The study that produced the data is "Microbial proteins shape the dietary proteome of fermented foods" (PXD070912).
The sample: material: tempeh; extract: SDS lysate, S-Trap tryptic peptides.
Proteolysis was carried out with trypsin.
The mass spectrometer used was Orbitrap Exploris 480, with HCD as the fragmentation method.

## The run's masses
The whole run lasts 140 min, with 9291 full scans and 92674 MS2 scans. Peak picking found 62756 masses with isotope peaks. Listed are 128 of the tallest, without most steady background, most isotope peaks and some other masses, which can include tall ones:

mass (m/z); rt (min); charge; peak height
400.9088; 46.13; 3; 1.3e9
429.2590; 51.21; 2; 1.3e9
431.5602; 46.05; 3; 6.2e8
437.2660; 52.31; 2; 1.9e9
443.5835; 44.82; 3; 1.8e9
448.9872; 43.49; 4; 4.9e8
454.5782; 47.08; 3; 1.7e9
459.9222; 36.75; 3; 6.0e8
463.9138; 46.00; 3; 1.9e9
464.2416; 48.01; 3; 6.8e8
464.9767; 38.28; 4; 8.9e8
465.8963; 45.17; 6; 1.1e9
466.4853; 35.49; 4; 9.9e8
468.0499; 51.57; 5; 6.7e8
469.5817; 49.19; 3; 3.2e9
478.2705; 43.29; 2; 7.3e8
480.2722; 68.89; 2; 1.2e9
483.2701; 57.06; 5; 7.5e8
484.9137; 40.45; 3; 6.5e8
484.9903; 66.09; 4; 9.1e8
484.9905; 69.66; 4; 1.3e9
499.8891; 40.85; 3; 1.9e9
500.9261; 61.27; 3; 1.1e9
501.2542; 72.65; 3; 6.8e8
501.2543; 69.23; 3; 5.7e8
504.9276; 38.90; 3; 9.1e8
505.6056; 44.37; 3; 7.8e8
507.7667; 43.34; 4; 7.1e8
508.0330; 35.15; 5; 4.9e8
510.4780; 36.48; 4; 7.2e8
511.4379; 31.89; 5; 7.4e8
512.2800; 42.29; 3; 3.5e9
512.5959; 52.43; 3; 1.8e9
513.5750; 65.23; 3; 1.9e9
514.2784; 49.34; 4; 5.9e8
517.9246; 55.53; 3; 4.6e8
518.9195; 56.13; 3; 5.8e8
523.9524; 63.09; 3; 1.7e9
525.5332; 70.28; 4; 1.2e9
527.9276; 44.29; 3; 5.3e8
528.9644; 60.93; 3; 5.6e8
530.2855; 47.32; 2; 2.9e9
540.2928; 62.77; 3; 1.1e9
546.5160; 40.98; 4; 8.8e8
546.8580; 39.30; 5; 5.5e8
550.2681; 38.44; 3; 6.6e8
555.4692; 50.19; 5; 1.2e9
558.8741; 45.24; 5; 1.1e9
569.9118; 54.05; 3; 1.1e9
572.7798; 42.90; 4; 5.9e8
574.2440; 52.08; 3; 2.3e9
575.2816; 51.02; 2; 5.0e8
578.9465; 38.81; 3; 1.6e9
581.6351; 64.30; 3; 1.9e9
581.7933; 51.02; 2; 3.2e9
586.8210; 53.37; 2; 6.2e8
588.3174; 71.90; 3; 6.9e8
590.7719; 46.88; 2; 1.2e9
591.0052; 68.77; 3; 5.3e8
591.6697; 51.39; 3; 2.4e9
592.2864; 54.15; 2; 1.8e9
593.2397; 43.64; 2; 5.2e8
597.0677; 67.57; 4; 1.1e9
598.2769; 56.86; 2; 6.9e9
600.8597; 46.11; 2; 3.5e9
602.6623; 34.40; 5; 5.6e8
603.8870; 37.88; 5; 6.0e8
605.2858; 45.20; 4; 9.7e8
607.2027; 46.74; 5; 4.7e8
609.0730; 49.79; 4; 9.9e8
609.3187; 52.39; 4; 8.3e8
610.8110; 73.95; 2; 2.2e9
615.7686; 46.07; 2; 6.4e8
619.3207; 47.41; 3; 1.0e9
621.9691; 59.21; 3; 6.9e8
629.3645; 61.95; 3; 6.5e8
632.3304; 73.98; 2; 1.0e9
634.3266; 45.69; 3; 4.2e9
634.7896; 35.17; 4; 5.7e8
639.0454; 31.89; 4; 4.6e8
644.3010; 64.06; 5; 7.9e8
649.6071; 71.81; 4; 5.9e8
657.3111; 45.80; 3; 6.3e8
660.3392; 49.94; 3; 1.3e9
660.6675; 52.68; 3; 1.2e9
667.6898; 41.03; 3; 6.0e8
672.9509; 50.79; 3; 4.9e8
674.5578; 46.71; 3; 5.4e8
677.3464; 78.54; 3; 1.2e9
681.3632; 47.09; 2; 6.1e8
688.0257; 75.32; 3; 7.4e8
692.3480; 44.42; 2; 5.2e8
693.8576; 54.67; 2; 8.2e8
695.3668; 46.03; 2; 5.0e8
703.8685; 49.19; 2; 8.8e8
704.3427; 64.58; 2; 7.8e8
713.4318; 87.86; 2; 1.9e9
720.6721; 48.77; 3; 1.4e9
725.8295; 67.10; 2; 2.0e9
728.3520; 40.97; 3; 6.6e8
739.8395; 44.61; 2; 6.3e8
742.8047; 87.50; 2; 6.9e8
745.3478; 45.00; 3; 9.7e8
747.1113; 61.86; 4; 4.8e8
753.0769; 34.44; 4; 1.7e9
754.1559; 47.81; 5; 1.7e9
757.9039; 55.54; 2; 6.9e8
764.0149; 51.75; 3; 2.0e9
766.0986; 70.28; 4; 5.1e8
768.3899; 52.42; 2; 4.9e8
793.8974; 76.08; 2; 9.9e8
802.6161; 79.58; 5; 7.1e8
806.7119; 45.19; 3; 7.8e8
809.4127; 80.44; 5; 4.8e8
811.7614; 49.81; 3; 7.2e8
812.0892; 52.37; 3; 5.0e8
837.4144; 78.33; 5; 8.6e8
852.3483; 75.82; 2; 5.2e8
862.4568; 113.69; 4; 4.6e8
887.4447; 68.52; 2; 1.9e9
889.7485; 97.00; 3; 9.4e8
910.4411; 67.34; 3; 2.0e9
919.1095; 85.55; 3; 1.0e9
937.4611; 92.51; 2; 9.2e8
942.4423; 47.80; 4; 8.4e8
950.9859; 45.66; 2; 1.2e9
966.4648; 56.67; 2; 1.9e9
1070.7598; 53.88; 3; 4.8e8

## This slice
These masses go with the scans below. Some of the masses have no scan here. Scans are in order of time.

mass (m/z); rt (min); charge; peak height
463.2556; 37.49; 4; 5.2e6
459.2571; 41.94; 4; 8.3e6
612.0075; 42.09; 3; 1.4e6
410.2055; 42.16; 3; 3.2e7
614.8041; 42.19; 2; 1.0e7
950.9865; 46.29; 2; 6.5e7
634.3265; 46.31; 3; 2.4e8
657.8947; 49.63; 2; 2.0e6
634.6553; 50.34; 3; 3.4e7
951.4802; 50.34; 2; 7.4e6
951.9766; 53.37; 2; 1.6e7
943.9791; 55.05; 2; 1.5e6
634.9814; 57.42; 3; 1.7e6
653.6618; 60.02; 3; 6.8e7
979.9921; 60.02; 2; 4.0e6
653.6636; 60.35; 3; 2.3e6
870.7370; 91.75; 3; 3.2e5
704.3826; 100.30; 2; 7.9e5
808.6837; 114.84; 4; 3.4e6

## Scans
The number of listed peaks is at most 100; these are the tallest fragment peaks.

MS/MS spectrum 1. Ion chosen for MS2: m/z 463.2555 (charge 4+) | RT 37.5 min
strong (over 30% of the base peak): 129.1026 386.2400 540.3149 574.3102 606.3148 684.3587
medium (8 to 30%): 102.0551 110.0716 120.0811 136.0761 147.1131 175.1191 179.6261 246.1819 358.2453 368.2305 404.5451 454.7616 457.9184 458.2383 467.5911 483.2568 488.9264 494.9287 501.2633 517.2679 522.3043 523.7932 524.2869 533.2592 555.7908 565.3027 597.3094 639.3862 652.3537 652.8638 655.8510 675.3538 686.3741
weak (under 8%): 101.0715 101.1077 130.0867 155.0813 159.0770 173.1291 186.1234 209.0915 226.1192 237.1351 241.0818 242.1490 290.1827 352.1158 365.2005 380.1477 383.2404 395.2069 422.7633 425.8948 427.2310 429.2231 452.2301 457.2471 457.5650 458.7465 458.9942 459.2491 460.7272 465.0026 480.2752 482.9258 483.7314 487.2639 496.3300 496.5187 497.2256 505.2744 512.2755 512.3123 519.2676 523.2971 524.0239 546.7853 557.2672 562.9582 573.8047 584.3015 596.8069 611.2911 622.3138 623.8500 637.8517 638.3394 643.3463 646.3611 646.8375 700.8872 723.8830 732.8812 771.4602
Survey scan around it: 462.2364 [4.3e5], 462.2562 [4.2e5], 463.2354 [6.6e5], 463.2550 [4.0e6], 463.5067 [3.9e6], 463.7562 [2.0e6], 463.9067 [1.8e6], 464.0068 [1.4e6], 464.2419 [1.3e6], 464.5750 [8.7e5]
Peaks accounted for:
- a1+, 101.1077
- imm H, 110.0716
- y1-H2O+, 129.1026
- y1-NH3+, 130.0867
- y1+, 147.1131
- int. PG, 155.0813
- b2+, 186.1234
- int. HV, 237.1351
- b5++, 242.1490
- y2+, 246.1819
- a4+, 358.2453
- b4-H2O+, 368.2305
- y3+, 383.2404
- b4+, 386.2400
- y10+++, 404.5451
- y7-CH4SO++, 422.7633
- b13+++, 452.2301
- y7++, 454.7616
- prec-NH3++++, 458.9942
- prec-NH3++++ isotope, 459.2491
- y8-CH4SO++, 480.2752
- y13+++, 488.9264
- y4+, 496.3300
- y8++, 512.2755
- b6-H2O+, 522.3043
- y9-CH4SO++, 523.7932
- b6+, 540.3149
- y9-H2O++, 546.7853
- y9++, 555.7908
- y10-H2O++, 597.3094
- y10++, 606.3148
- y11-CH4SO++, 623.8500
- b7+, 639.3862
- y11-H2O++, 646.8375
- y11++, 655.8510
- y12-H2O++, 675.3538
- y12++, 684.3587
- y13-CH4SO++, 700.8872
- y13-H2O++, 723.8830
- y13++, 732.8812
- y6+, 771.4602
Matches:
- KGSIPGVTSDHM(+15.99)KLHVK - confident

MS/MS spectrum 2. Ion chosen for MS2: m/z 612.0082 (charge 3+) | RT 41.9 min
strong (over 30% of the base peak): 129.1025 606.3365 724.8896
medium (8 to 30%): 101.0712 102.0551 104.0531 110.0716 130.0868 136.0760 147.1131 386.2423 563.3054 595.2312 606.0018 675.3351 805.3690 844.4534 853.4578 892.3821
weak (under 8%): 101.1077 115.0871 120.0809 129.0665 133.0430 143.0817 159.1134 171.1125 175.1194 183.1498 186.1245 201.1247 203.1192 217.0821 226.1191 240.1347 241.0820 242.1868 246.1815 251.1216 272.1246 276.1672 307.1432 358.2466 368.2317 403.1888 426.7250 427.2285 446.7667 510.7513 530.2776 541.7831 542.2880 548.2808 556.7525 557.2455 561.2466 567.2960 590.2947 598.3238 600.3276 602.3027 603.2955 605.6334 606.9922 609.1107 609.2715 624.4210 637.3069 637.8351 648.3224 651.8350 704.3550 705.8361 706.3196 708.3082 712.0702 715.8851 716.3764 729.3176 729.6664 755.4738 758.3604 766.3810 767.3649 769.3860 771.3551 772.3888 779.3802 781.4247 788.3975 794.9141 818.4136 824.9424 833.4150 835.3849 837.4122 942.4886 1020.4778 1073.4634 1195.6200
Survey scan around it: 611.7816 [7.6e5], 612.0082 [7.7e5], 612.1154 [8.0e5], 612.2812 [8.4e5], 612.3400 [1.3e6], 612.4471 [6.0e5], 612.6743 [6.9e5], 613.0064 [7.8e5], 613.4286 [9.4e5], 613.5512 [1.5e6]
Against scan 1, the neutral mass is about 15.99 Da lighter. Shared peaks include that scan's b2+, b4+, y1+ and y2+. Shifted by that mass, divided by the ion's charge: that scan's y6+ to 755.4738, y7++ to 446.7667, y10++ to 598.3238, y13++ to 724.8896.
Peaks accounted for:
- a1+, 101.1077
- imm M, 104.0531
- imm H, 110.0716
- y1-H2O+, 129.1025
- y1-NH3+, 130.0868
- y1+, 147.1131
- b2+, 186.1245
- y2+, 246.1815
- a4+, 358.2466
- b4-H2O+, 368.2317
- b4+, 386.2423
- y7++, 446.7667
- y10++, 598.3238
- prec-H2O+++, 606.0018
- prec-NH3+++, 606.3365
- y5+, 624.4210
- y13-H2O++, 715.8851
- y13-NH3++, 716.3764
- y13++, 724.8896
- y6+, 755.4738
- y14++, 781.4247
- b15++, 794.9141
- y15++, 824.9424
- b16++, 844.4534
- y16++, 853.4578
- b10+, 942.4886
- y10+, 1195.6200
Matches:
- KGSIPGVTSDHMKLHVK - confident

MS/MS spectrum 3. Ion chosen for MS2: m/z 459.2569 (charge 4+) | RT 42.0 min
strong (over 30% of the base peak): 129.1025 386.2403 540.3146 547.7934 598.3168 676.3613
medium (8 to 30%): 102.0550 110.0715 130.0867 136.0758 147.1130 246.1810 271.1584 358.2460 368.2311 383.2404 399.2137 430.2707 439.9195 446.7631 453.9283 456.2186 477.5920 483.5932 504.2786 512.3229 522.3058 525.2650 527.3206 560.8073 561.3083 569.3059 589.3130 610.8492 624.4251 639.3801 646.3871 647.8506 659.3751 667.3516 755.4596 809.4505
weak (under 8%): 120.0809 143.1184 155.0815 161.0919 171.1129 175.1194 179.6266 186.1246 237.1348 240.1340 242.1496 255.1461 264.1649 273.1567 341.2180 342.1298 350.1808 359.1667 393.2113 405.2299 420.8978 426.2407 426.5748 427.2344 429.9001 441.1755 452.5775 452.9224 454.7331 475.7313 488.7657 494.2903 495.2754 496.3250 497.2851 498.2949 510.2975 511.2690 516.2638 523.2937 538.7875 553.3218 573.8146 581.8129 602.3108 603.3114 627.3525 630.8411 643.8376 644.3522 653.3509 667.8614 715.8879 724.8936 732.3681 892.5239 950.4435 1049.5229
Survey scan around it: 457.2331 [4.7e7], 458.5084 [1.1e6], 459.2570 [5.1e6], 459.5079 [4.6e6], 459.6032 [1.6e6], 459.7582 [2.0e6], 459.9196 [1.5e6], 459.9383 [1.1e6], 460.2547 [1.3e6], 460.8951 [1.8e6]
Same neutral mass as scan 2, at another charge and at about the same time. Shared peaks include that scan's b4+, y1+, y2+, y5+, y6+, y7++, y10++ and y13++.
Peaks accounted for:
- imm H, 110.0715
- y1-H2O+, 129.1025
- y1-NH3+, 130.0867
- y1+, 147.1130
- int. PG, 155.0815
- b2+, 186.1246
- int. HV, 237.1348
- b5++, 242.1496
- y2+, 246.1810
- b3-H2O+, 255.1461
- b3+, 273.1567
- a4+, 358.2460
- b4-H2O+, 368.2311
- y3+, 383.2404
- b4+, 386.2403
- y10+++, 399.2137
- b9-H2O++, 405.2299
- y16++++, 427.2344
- int. TSDH, 441.1755
- y7++, 446.7631
- y13+++, 483.5932
- y8-H2O++, 495.2754
- y4+, 496.3250
- y8++, 504.2786
- a6+, 512.3229
- b6-H2O+, 522.3058
- y9-H2O++, 538.7875
- b6+, 540.3146
- y9++, 547.7934
- y16+++, 569.3059
- y10-H2O++, 589.3130
- y10++, 598.3168
- y5+, 624.4251
- b7+, 639.3801
- y11++, 647.8506
- y12-H2O++, 667.3516
- y12++, 676.3613
- y13-H2O++, 715.8879
- y13++, 724.8936
- y6+, 755.4596
- b9-H2O+, 809.4505
- y7+, 892.5239
Matches:
- KGSIPGVTSDHMKLHVK - confident
Probably mixed in: SRDPIYSNKLGK/3 at m/z 459.92, with b3+ 359.1667, b4+ 456.2186, y6+ 646.3871, b6+ 732.3681

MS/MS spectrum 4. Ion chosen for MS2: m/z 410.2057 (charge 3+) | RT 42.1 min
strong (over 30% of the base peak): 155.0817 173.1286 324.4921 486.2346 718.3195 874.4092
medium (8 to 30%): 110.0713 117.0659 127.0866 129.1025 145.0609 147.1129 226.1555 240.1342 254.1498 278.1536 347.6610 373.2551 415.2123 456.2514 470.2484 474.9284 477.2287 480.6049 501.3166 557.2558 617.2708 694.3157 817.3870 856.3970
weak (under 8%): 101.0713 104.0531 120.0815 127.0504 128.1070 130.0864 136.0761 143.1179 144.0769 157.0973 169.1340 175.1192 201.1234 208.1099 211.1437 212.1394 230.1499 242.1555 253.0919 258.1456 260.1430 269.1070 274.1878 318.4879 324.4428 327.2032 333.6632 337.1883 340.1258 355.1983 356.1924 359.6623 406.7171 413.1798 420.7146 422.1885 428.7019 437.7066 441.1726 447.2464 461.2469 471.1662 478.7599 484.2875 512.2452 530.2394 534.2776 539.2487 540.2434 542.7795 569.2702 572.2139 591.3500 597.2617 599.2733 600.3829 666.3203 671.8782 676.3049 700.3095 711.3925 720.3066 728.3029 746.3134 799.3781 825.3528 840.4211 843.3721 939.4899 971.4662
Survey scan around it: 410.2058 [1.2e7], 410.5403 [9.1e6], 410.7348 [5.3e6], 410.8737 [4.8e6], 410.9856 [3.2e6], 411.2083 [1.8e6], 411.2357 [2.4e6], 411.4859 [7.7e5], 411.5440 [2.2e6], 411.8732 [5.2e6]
Peaks accounted for:
- imm M, 104.0531
- imm H, 110.0713
- a2+, 117.0659
- b2-H2O+, 127.0504
- int. PG-CO, 127.0866
- y1-H2O+, 129.1025
- y1-NH3+, 130.0864
- b2+, 145.0609
- y1+, 147.1129
- int. PG, 155.0817
- int. GV, 157.0973
- int. SI-CO, 173.1286
- int. SI, 201.1234
- y3++, 208.1099
- int. IP, 211.1437
- a3+, 230.1499
- b3-H2O+, 240.1342
- int. DH, 253.0919
- int. PGV, 254.1498
- b3+, 258.1456
- y2-H2O+, 260.1430
- int. HM, 269.1070
- y2+, 278.1536
- y9+++, 324.4921
- a4+, 327.2032
- b4-H2O+, 337.1883
- int. SDH, 340.1258
- b4+, 355.1983
- y6++, 359.6623
- y3+, 415.2123
- y8-H2O++, 428.7019
- y8++, 437.7066
- int. TSDH, 441.1726
- int. SDHM, 471.1662
- y9-H2O++, 477.2287
- y9++, 486.2346
- y4+, 530.2394
- y10++, 542.7795
- int. PGVTSD, 557.2558
- y5+, 617.2708
- y6-H2O+, 700.3095
- y6+, 718.3195
- y7-H2O+, 799.3781
- y7+, 817.3870
- y8-H2O+, 856.3970
- y8+, 874.4092
- y9+, 971.4662
Matches:
- GSIPGVTSDHMK - confident

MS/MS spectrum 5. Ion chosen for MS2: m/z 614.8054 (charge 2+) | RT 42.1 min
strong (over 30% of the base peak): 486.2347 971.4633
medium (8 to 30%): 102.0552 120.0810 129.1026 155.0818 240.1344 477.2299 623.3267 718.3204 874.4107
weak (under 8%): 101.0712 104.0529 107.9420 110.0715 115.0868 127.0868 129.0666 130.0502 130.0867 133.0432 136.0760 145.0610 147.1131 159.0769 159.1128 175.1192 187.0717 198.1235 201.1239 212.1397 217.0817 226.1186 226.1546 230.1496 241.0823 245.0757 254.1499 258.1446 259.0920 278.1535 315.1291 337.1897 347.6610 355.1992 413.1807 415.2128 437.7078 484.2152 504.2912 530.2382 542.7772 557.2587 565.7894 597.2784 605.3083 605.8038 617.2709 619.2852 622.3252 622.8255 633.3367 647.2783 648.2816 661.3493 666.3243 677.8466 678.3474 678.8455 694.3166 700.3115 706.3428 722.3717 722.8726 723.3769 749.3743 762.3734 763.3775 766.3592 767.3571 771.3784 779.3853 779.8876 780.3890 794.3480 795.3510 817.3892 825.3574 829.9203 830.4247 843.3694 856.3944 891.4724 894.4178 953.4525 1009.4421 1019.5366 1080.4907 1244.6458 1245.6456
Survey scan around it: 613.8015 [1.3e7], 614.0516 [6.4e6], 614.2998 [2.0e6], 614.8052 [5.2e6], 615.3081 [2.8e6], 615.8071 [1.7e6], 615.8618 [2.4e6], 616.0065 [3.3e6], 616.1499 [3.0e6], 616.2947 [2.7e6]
Same neutral mass as scan 4, at another charge and at about the same time. Shared peaks include that scan's y5+, y6+, y7+, y8+, y8++, y9+, y9++ and y10++.
Peaks accounted for:
- imm M, 104.0529
- imm H, 110.0715
- int. PG-CO, 127.0868
- y1-H2O+, 129.1026
- y1-NH3+, 130.0867
- b2+, 145.0610
- y1+, 147.1131
- int. PG, 155.0818
- int. SI, 201.1239
- a3+, 230.1496
- b3-H2O+, 240.1344
- int. PGV, 254.1499
- b3+, 258.1446
- y2+, 278.1535
- b4-H2O+, 337.1897
- b4+, 355.1992
- y3+, 415.2128
- y8++, 437.7078
- y9-H2O++, 477.2299
- y9++, 486.2347
- y4+, 530.2382
- y10++, 542.7772
- int. PGVTSD, 557.2587
- prec-H2O++, 605.8038
- y5+, 617.2709
- y6-H2O+, 700.3115
- y6+, 718.3204
- y7+, 817.3892
- y8-H2O+, 856.3944
- y8+, 874.4107
- y9-H2O+, 953.4525
- y9+, 971.4633
Matches:
- GSIPGVTSDHMK - confident

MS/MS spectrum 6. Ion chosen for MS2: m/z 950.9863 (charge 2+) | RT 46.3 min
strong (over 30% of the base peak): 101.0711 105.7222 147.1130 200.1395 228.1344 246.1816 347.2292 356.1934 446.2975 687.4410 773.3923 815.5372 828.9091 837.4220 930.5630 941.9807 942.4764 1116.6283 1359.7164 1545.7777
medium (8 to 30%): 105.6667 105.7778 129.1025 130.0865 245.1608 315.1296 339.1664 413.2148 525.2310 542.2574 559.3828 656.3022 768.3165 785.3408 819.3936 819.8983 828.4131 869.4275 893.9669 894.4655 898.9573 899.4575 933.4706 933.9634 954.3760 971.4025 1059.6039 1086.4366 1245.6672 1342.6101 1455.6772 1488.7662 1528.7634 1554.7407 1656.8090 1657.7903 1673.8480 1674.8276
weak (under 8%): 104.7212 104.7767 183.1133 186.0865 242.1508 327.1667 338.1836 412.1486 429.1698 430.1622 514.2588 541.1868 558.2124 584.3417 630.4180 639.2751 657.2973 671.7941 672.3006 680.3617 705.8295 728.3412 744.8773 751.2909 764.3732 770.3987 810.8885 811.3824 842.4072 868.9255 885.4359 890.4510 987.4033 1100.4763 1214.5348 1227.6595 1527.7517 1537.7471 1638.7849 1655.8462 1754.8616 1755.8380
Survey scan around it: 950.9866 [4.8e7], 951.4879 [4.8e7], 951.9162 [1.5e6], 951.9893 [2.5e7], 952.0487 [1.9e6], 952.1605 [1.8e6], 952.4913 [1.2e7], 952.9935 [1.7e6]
Peaks accounted for:
- imm Q, 101.0711
- y1-H2O+, 129.1025
- y1-NH3+, 130.0865
- y1+, 147.1130
- int. QG, 186.0865
- a2+, 200.1395
- b2+, 228.1344
- int. LQ, 242.1508
- y2+, 246.1816
- int. QGE, 315.1296
- b3-H2O+, 338.1836
- b3-NH3+, 339.1664
- y3+, 347.2292
- b3+, 356.1934
- b4+, 413.2148
- y4+, 446.2975
- a5+, 514.2588
- b5-NH3+, 525.2310
- b5+, 542.2574
- y5+, 559.3828
- y6+, 630.4180
- b6-NH3+, 639.2751
- b6+, 656.3022
- b13++, 671.7941
- b13++ isotope, 672.3006
- y13++, 680.3617
- y7+, 687.4410
- b14++, 728.3412
- y14++, 744.8773
- b7-NH3+, 768.3165
- y15++, 773.3923
- b7+, 785.3408
- y8+, 815.5372
- b16-H2O++, 819.3936
- b16-H2O++ isotope, 819.8983
- y16-NH3++, 828.9091
- y16++, 837.4220
- b17-H2O++, 868.9255
- b17-NH3++, 869.4275
- y17++, 893.9669
- y17++ isotope, 894.4655
- y9+, 930.5630
- prec-H2O++, 941.9807
- prec-NH3++, 942.4764
- b9-NH3+, 954.3760
- b9+, 971.4025
- y10+, 1059.6039
- b10+, 1086.4366
- y11+, 1116.6283
- b11+, 1214.5348
- y12-H2O+, 1227.6595
- y12+, 1245.6672
- y13+, 1359.7164
- b14+, 1455.6772
- y14+, 1488.7662
- y15-NH3+, 1528.7634
- y15+, 1545.7777
- b15+, 1554.7407
- y16-NH3+, 1656.8090
- y16+, 1673.8480
- b17+, 1754.8616
Matches:
- NLQGENEGEDKGAIVTVK - confident

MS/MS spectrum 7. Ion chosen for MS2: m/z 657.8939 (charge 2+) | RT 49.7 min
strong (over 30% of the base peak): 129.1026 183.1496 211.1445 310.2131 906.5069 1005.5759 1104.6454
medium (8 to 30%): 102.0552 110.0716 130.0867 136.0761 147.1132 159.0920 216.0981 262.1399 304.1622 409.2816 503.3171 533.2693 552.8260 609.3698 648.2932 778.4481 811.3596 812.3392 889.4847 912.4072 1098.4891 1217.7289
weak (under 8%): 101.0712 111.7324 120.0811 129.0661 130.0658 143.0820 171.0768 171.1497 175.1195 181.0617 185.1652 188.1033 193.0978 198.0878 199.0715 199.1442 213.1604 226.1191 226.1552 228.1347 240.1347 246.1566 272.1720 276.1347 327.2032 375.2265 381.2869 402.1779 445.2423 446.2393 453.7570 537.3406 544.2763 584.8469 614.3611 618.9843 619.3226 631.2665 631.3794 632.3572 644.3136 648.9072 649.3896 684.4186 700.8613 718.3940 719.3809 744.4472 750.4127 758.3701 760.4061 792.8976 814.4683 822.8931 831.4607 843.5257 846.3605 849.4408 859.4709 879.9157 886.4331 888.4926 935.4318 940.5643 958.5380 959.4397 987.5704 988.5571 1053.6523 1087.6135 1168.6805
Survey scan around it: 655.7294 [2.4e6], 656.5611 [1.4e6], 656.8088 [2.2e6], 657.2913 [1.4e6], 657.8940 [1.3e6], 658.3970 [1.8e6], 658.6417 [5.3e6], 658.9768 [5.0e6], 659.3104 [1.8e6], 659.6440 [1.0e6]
Peaks accounted for:
- imm Q, 101.0712
- imm F, 120.0811
- y1-H2O+, 129.1026
- y1-NH3+, 130.0867
- y1+, 147.1132
- int. VV-CO, 171.1497
- a2+, 183.1496
- int. LV-CO, 185.1652
- int. VV, 199.1442
- b2+, 211.1445
- int. LV, 213.1604
- int. VQ, 228.1347
- y2+, 262.1399
- int. QF, 276.1347
- b3+, 310.2131
- int. VVQ, 327.2032
- y3+, 375.2265
- a4+, 381.2869
- b4+, 409.2816
- y7-NH3++, 445.2423
- y7++, 453.7570
- y4+, 503.3171
- b5+, 537.3406
- y9++, 552.8260
- b10++, 584.8469
- y10++, 609.3698
- y5+, 631.3794
- y6+, 778.4481
- y7-H2O+, 888.4926
- y7-NH3+, 889.4847
- y7+, 906.5069
- b8+, 940.5643
- y8-H2O+, 987.5704
- y8-NH3+, 988.5571
- y8+, 1005.5759
- b9+, 1053.6523
- y9-NH3+, 1087.6135
- y9+, 1104.6454
- b10+, 1168.6805
- y10+, 1217.7289
Matches:
- PLVVQFQKLDK - confident

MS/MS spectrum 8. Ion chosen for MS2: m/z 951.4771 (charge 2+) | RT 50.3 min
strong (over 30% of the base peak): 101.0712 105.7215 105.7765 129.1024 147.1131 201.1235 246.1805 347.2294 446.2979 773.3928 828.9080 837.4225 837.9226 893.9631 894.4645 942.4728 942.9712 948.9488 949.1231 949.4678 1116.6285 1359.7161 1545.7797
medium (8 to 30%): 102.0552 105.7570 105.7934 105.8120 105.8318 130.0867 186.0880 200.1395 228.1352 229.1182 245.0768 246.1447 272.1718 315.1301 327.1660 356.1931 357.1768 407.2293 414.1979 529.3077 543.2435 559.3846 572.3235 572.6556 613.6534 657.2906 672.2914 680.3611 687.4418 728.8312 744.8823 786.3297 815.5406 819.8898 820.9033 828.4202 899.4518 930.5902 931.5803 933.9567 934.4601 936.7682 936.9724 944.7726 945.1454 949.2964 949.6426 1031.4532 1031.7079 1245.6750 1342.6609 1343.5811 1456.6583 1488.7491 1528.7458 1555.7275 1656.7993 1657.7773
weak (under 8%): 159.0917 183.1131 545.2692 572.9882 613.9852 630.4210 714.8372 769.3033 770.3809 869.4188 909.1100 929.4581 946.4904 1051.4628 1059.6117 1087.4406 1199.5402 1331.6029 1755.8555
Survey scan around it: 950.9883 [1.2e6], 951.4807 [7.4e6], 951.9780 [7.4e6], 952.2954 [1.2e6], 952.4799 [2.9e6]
Compared with scan 6, the neutral mass is about 0.98 Da heavier. Recurring here: scan 6's y13+, y13++, y14+, y14++, y15+, y15++, y16++ and y17++. Moved by the same mass: scan 6's b2+ to 229.1182, b3+ to 357.1768, b4+ to 414.1979, b5+ to 543.2435, b6+ to 657.2906.
Peaks accounted for:
- imm Q, 101.0712
- imm E, 102.0552
- y1-H2O+, 129.1024
- y1-NH3+, 130.0867
- y1+, 147.1131
- int. QG, 186.0880
- a2+, 201.1235
- b2+, 229.1182
- int. ED, 245.0768
- y2+, 246.1805
- int. QGE, 315.1301
- y3+, 347.2294
- b3+, 357.1768
- b4+, 414.1979
- y4+, 446.2979
- b5+, 543.2435
- y5+, 559.3846
- y6+, 630.4210
- b6+, 657.2906
- b13++, 672.2914
- y13++, 680.3611
- y7+, 687.4418
- b14++, 728.8312
- y14++, 744.8823
- b7-NH3+, 769.3033
- y15++, 773.3928
- b7+, 786.3297
- y8+, 815.5406
- b16-H2O++, 819.8898
- y16-H2O++, 828.4202
- y16-NH3++, 828.9080
- y16++, 837.4225
- y16++ isotope, 837.9226
- b17-H2O++, 869.4188
- y17++, 893.9631
- y17++ isotope, 894.4645
- prec-H2O++, 942.4728
- prec-NH3++, 942.9712
- y10+, 1059.6117
- y11+, 1116.6285
- y12+, 1245.6750
- b13+, 1343.5811
- y13+, 1359.7161
- b14+, 1456.6583
- y14+, 1488.7491
- y15-NH3+, 1528.7458
- y15+, 1545.7797
- b15+, 1555.7275
- b17+, 1755.8555
Matches:
- N(+0.98)LQGENEGEDKGAIVTVK - confident

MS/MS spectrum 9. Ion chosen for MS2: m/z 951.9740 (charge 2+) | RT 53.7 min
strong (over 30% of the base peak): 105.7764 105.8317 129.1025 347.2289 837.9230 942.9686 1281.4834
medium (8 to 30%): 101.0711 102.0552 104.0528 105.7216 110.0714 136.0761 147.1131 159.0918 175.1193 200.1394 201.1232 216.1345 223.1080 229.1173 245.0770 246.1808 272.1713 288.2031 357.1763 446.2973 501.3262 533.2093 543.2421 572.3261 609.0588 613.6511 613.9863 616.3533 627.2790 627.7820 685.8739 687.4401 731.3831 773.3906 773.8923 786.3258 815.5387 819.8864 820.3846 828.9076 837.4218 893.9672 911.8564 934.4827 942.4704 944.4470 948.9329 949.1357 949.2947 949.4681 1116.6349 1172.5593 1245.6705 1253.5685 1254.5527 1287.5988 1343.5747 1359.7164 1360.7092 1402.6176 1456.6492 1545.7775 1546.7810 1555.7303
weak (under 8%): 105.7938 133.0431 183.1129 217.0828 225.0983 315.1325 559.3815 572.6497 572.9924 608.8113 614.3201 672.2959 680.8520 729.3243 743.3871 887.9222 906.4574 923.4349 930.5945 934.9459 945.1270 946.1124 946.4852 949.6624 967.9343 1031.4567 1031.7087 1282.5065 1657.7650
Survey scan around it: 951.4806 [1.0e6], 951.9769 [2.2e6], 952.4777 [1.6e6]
Peaks accounted for:
- imm Q, 101.0711
- imm E, 102.0552
- y1-H2O+, 129.1025
- y1+, 147.1131
- a2+, 201.1232
- b2+, 229.1173
- y2+, 246.1808
- int. QGE, 315.1325
- y3+, 347.2289
- b3+, 357.1763
- y4+, 446.2973
- b5+, 543.2421
- y5+, 559.3815
- b13++, 672.2959
- y7+, 687.4401
- y15++, 773.3906
- y15++ isotope, 773.8923
- b7+, 786.3258
- y8+, 815.5387
- b16-H2O++, 819.8864
- b16-NH3++, 820.3846
- y16-NH3++, 828.9076
- y16++, 837.4218
- y16++ isotope, 837.9230
- y17++, 893.9672
- prec-H2O++, 942.4704
- prec-NH3++, 942.9686
- y11+, 1116.6349
- y12+, 1245.6705
- b13+, 1343.5747
- y13+, 1359.7164
- y13+ isotope, 1360.7092
- b14+, 1456.6492
- y15+, 1545.7775
- y15+ isotope, 1546.7810
- b15+, 1555.7303
Matches:
- N(+0.98)LQGENEGEDKGAIVTVK picked at isotope +1 - probable

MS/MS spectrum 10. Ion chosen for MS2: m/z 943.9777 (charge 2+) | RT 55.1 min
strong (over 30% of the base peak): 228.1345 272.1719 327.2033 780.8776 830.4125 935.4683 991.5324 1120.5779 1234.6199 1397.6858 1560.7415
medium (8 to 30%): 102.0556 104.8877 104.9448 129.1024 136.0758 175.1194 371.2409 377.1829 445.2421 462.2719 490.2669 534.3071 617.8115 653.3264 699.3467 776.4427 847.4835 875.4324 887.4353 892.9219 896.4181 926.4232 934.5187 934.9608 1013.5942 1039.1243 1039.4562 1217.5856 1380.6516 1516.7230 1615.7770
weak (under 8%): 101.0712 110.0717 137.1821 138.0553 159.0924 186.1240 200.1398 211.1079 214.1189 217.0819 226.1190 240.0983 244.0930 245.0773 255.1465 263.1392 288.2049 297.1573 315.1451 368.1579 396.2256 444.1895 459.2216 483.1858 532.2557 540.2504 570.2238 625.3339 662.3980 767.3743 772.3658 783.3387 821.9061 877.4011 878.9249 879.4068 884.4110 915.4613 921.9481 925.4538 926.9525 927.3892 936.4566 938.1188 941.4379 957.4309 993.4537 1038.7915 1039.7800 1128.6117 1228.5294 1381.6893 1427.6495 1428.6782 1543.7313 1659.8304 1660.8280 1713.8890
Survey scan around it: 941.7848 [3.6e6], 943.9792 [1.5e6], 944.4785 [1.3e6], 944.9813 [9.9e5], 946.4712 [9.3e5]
Peaks accounted for: no ion series assigned
Matches: none found

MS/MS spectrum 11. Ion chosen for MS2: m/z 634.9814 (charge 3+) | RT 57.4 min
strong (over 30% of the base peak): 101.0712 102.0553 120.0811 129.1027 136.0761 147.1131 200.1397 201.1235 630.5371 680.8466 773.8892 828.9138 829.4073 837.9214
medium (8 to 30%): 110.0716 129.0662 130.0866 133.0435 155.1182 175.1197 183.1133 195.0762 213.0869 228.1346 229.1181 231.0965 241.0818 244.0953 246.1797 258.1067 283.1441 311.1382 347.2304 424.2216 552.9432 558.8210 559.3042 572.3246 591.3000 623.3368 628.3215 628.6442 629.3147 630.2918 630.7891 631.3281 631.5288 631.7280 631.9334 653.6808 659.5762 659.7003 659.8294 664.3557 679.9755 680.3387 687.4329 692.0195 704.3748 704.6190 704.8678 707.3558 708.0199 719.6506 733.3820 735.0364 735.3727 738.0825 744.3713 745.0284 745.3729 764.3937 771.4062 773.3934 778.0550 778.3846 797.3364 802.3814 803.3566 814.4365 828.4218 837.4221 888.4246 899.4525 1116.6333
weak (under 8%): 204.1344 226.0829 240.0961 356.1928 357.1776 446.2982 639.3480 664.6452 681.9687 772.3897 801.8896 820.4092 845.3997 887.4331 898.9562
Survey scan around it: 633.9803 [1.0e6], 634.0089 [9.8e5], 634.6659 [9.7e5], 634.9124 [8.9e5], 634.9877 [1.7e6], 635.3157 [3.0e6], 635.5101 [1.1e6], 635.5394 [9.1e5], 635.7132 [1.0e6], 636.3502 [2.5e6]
Relative to scan 8, the neutral mass is about 0.98 Da heavier. Shared peaks include scan 8's b2+, b3+, y1+, y2+, y3+, y4+, y7+ and y11+. Shifted by that mass, divided by the ion's charge: scan 8's y13++ to 680.8466, y14++ to 745.3729, y15++ to 773.8892, y16++ to 837.9214.
Peaks accounted for:
- imm Q, 101.0712
- imm E, 102.0553
- y1-H2O+, 129.1027
- y1-NH3+, 130.0866
- y1+, 147.1131
- a2+, 201.1235
- b2+, 229.1181
- y2+, 246.1797
- y3+, 347.2304
- b3+, 357.1776
- y4+, 446.2982
- y11++, 558.8210
- y12++, 623.3368
- prec-NH3+++, 629.3147
- y13++, 680.8466
- y7+, 687.4329
- y14++, 745.3729
- y15++, 773.8892
- y16-H2O++, 828.9138
- y16-NH3++, 829.4073
- y16++, 837.9214
- y11+, 1116.6333
Matches:
- N(+0.98)LQGEN(+0.98)EGEDKGAIVTVK - probable

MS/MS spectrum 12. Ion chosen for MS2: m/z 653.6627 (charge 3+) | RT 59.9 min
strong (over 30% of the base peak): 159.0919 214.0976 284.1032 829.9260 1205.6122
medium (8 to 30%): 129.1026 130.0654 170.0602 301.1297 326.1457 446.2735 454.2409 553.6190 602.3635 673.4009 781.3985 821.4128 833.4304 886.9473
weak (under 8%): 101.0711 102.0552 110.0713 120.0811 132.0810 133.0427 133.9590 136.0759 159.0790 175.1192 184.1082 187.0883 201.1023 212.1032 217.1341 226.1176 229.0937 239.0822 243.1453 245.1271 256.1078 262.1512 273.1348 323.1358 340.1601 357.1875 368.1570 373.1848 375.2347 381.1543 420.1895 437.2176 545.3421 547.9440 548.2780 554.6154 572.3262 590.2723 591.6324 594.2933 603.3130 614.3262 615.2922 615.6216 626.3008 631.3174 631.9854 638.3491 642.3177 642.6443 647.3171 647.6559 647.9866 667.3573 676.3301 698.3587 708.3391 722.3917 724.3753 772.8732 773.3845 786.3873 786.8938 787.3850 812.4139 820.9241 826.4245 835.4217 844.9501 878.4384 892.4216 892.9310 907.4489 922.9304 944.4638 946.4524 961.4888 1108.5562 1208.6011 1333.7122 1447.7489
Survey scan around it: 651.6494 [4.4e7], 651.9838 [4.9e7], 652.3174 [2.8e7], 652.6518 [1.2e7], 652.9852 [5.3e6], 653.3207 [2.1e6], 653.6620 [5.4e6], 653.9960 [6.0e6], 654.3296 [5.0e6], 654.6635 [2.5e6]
Peaks accounted for:
- imm Q, 101.0711
- imm F, 120.0811
- imm C(cam), 133.0427
- imm W, 159.0919
- y1+, 175.1192
- int. NP-CO, 184.1082
- int. NP, 212.1032
- int. NN, 229.0937
- int. NK, 243.1453
- y2-NH3+, 245.1271
- y2+, 262.1512
- a2+, 273.1348
- b2-NH3+, 284.1032
- b2+, 301.1297
- int. NPN, 326.1457
- int. NNK, 357.1875
- int. PFQ, 373.1848
- y3+, 375.2347
- b3-NH3+, 381.1543
- y4+, 446.2735
- int. PNNK, 454.2409
- y5+, 545.3421
- y15+++, 553.6190
- y16+++, 591.6324
- y6+, 602.3635
- y11++, 603.3130
- prec-H2O+++, 647.6559
- prec-NH3+++, 647.9866
- y12++, 667.3573
- y7+, 673.4009
- int. PNNKPF, 698.3587
- y13++, 724.3753
- y14++, 781.3985
- y15-H2O++, 820.9241
- y15-NH3++, 821.4128
- y15++, 829.9260
- y8+, 833.4304
- y16-NH3++, 878.4384
- y16++, 886.9473
- b16++, 892.9310
- y9-NH3+, 944.4638
- y9+, 961.4888
- y10+, 1108.5562
- y11+, 1205.6122
- y12+, 1333.7122
- y13+, 1447.7489
Matches:
- WNPNNKPFQC(+57.02)AGVALSR - confident

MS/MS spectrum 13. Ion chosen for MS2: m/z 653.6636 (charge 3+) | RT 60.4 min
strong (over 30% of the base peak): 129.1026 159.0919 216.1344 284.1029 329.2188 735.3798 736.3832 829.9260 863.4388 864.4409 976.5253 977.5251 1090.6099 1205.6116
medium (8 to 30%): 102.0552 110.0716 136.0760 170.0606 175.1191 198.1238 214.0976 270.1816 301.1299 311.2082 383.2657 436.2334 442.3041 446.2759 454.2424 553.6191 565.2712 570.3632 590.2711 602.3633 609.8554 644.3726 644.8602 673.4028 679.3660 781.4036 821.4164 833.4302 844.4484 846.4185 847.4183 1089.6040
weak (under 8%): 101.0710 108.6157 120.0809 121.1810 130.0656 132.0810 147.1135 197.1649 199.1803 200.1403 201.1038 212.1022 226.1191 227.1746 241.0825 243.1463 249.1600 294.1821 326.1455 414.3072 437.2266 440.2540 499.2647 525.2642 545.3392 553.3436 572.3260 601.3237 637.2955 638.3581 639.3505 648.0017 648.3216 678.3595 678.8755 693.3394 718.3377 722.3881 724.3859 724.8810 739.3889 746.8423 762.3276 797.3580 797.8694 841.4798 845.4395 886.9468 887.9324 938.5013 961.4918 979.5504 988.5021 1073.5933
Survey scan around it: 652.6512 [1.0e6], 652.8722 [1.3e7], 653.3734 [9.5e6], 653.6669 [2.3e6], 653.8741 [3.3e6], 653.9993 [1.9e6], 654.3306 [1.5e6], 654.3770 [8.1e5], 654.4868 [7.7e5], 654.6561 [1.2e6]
Same precursor as scan 12 and at about the same time. Shared peaks include scan 12's y8+, y9+, y11+, y13++, y14++, y15++, y15+++ and y16++.
Peaks accounted for:
- imm Q, 101.0710
- imm F, 120.0809
- imm W, 159.0919
- y1+, 175.1191
- b2-NH3+, 284.1029
- b2+, 301.1299
- int. NPN, 326.1455
- y4+, 446.2759
- int. PNNK, 454.2424
- y5+, 545.3392
- y15+++, 553.6191
- y6+, 602.3633
- y7+, 673.4028
- y13++, 724.3859
- y13++ isotope, 724.8810
- y14++, 781.4036
- y15-NH3++, 821.4164
- y15++, 829.9260
- y8+, 833.4302
- y16++, 886.9468
- y9+, 961.4918
- y11+, 1205.6116
Matches:
- WNPNNKPFQC(+57.02)AGVALSR - confident

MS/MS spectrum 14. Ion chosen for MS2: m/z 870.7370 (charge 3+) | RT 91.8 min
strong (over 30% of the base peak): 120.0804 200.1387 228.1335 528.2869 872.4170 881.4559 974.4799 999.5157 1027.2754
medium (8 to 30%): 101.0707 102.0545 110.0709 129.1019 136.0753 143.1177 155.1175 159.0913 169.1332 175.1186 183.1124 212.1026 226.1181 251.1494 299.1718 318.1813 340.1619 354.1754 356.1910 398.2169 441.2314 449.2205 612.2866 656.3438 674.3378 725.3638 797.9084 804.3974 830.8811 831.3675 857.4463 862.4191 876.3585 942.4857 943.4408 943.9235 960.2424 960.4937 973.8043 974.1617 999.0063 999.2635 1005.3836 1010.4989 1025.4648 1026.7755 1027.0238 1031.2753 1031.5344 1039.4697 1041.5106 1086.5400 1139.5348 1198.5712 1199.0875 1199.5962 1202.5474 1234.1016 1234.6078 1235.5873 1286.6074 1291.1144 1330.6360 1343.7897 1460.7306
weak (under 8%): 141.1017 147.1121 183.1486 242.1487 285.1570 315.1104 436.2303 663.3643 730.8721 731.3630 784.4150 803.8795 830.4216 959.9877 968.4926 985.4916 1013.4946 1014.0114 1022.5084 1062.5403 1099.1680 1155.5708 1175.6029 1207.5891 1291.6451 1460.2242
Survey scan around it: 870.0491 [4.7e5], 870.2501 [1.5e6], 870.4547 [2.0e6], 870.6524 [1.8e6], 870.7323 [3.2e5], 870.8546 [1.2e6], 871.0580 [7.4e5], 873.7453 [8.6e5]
Peaks accounted for:
- imm Q, 101.0707
- imm E, 102.0545
- imm F, 120.0804
- imm Y, 136.0753
- y1+, 175.1186
- int. PGC(+57.02), 315.1104
- b3+, 318.1813
- int. PQQ, 354.1754
- y7++, 441.2314
- b4+, 449.2205
- y4+, 528.2869
- y5+, 656.3438
- b6+, 725.3638
- y7+, 881.4559
- y8+, 1010.4989
- b9+, 1039.4697
- y9+, 1139.5348
- y10+, 1286.6074
Matches:
- IFGMIYPGC(+57.02)PSTFEEPQQPQQR - confident

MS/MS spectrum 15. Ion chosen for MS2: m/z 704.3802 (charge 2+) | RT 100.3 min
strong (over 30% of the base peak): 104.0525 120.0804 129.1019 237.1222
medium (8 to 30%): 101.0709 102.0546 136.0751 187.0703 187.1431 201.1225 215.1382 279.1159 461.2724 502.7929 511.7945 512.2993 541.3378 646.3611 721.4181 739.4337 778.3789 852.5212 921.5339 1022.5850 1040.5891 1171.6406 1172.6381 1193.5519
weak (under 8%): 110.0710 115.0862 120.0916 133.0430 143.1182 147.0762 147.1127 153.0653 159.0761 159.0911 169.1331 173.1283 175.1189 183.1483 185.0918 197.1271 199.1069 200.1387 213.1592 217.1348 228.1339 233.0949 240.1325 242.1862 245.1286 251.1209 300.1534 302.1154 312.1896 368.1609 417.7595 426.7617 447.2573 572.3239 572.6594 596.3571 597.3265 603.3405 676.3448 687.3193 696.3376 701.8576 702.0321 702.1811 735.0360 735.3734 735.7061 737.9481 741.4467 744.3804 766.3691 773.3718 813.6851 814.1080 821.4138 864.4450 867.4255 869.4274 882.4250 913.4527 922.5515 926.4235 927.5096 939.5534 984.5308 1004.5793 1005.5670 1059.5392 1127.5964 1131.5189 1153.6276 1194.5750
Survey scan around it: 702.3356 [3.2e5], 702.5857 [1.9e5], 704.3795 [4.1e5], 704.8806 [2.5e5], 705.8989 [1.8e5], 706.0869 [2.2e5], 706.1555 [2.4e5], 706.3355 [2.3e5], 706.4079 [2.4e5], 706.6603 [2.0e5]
Peaks accounted for:
- imm E, 102.0546
- imm M, 104.0525
- imm F, 120.0804
- a2+, 159.0761
- int. LS-CO, 173.1283
- b2+, 187.0703
- int. TL-CO, 187.1431
- int. TL-H2O, 197.1271
- int. PT, 199.1069
- int. LS, 201.1225
- int. TL, 215.1382
- int. TM, 233.0949
- y2+, 237.1222
- int. IK, 242.1862
- int. MF-CO, 251.1209
- int. MF, 279.1159
- b3+, 300.1534
- int. LPT, 312.1896
- y3+, 368.1609
- b8-H2O++, 417.7595
- b8++, 426.7617
- b9-H2O++, 461.2724
- b10-H2O++, 511.7945
- b10-NH3++, 512.2993
- b5+, 541.3378
- b7-H2O+, 721.4181
- b7+, 739.4337
- b8+, 852.5212
- y8+, 867.4255
- b9-H2O+, 921.5339
- b9+, 939.5534
- b10-H2O+, 1022.5850
- b10+, 1040.5891
- b11-H2O+, 1153.6276
- b11+, 1171.6406
- b11+ isotope, 1172.6381
Matches:
- GEIKLPTLSTMFA - confident

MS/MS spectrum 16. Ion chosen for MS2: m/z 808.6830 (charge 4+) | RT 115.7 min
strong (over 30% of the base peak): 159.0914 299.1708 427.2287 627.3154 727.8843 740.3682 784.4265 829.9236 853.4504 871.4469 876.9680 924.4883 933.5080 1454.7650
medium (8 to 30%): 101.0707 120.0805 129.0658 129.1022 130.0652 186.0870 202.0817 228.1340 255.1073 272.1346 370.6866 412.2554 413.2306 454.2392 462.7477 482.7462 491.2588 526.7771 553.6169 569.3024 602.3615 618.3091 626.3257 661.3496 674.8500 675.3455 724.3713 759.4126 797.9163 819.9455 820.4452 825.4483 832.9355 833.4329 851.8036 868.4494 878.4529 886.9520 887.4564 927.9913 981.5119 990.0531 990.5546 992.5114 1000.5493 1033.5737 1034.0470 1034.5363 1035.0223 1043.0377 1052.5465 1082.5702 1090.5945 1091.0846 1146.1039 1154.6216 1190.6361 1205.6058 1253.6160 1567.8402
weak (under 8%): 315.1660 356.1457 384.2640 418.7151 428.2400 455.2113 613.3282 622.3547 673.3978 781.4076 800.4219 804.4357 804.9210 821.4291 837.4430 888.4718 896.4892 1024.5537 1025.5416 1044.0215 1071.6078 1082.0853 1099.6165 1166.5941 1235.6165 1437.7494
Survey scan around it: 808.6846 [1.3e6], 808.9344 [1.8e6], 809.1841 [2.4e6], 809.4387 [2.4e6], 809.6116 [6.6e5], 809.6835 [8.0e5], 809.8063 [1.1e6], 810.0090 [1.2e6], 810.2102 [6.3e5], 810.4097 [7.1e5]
Peaks accounted for:
- imm Q, 101.0707
- imm F, 120.0805
- int. AG, 129.0658
- y1-H2O+, 129.1022
- int. AN, 186.0870
- int. NS, 202.0817
- int. NL, 228.1340
- b2-NH3+, 255.1073
- b2+, 272.1346
- int. NLA, 299.1708
- int. NSL, 315.1660
- int. PEE, 356.1457
- b7++, 370.6866
- int. LLNA, 412.2554
- b8-NH3++, 418.7151
- b8++, 427.2287
- b9-NH3++, 454.2392
- int. PEEV, 455.2113
- b9++, 462.7477
- b10-NH3++, 482.7462
- b10++, 491.2588
- b11++, 526.7771
- b5+, 569.3024
- b13-H2O++, 618.3091
- y5+, 622.3547
- b6+, 626.3257
- b13++, 627.3154
- b14-H2O++, 674.8500
- b14-NH3++, 675.3455
- y12++, 727.8843
- b7+, 740.3682
- y6+, 759.4126
- y13++, 784.4265
- prec-NH3++++, 804.4357
- y14++, 819.9455
- y14++ isotope, 820.4452
- b17++, 832.9355
- b17++ isotope, 833.4329
- b8+, 853.4504
- y15-NH3++, 868.4494
- y15++, 876.9680
- y25+++, 888.4718
- a9+, 896.4892
- b9+, 924.4883
- y16++, 933.5080
- b10+, 981.5119
- y17++, 990.0531
- y17++ isotope, 990.5546
- y8+, 1000.5493
- y18-H2O++, 1024.5537
- y18++, 1033.5737
- b11-H2O+, 1034.5363
- b11+, 1052.5465
- y19-NH3++, 1082.0853
- y19++, 1090.5945
- y9+, 1099.6165
- y21-NH3++, 1146.1039
- y21++, 1154.6216
- b12+, 1166.5941
- b13-H2O+, 1235.6165
- b13+, 1253.6160
- y12-NH3+, 1437.7494
- y12+, 1454.7650
- y13+, 1567.8402
Matches:
- DRPSIGNLAGANSLLNALPEEVIQHTFNLK - confident

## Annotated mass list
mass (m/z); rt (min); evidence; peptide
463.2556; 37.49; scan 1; KGSIPGVTSDHM(+15.99)KLHVK
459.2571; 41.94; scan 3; KGSIPGVTSDHMKLHVK
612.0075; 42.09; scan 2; KGSIPGVTSDHMKLHVK
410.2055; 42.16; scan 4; GSIPGVTSDHMK
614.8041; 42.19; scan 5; GSIPGVTSDHMK
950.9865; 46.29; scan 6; NLQGENEGEDKGAIVTVK
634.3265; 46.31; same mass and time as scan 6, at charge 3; NLQGENEGEDKGAIVTVK
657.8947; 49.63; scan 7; PLVVQFQKLDK
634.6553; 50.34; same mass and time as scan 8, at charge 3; N(+0.98)LQGENEGEDKGAIVTVK
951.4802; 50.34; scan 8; N(+0.98)LQGENEGEDKGAIVTVK
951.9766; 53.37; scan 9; N(+0.98)LQGENEGEDKGAIVTVK picked at isotope +1
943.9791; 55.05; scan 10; unassigned
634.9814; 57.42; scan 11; N(+0.98)LQGEN(+0.98)EGEDKGAIVTVK
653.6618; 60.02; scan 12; WNPNNKPFQC(+57.02)AGVALSR
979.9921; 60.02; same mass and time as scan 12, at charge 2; WNPNNKPFQC(+57.02)AGVALSR
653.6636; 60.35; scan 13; WNPNNKPFQC(+57.02)AGVALSR
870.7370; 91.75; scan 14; IFGMIYPGC(+57.02)PSTFEEPQQPQQR
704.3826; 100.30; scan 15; GEIKLPTLSTMFA
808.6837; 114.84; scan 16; DRPSIGNLAGANSLLNALPEEVIQHTFNLK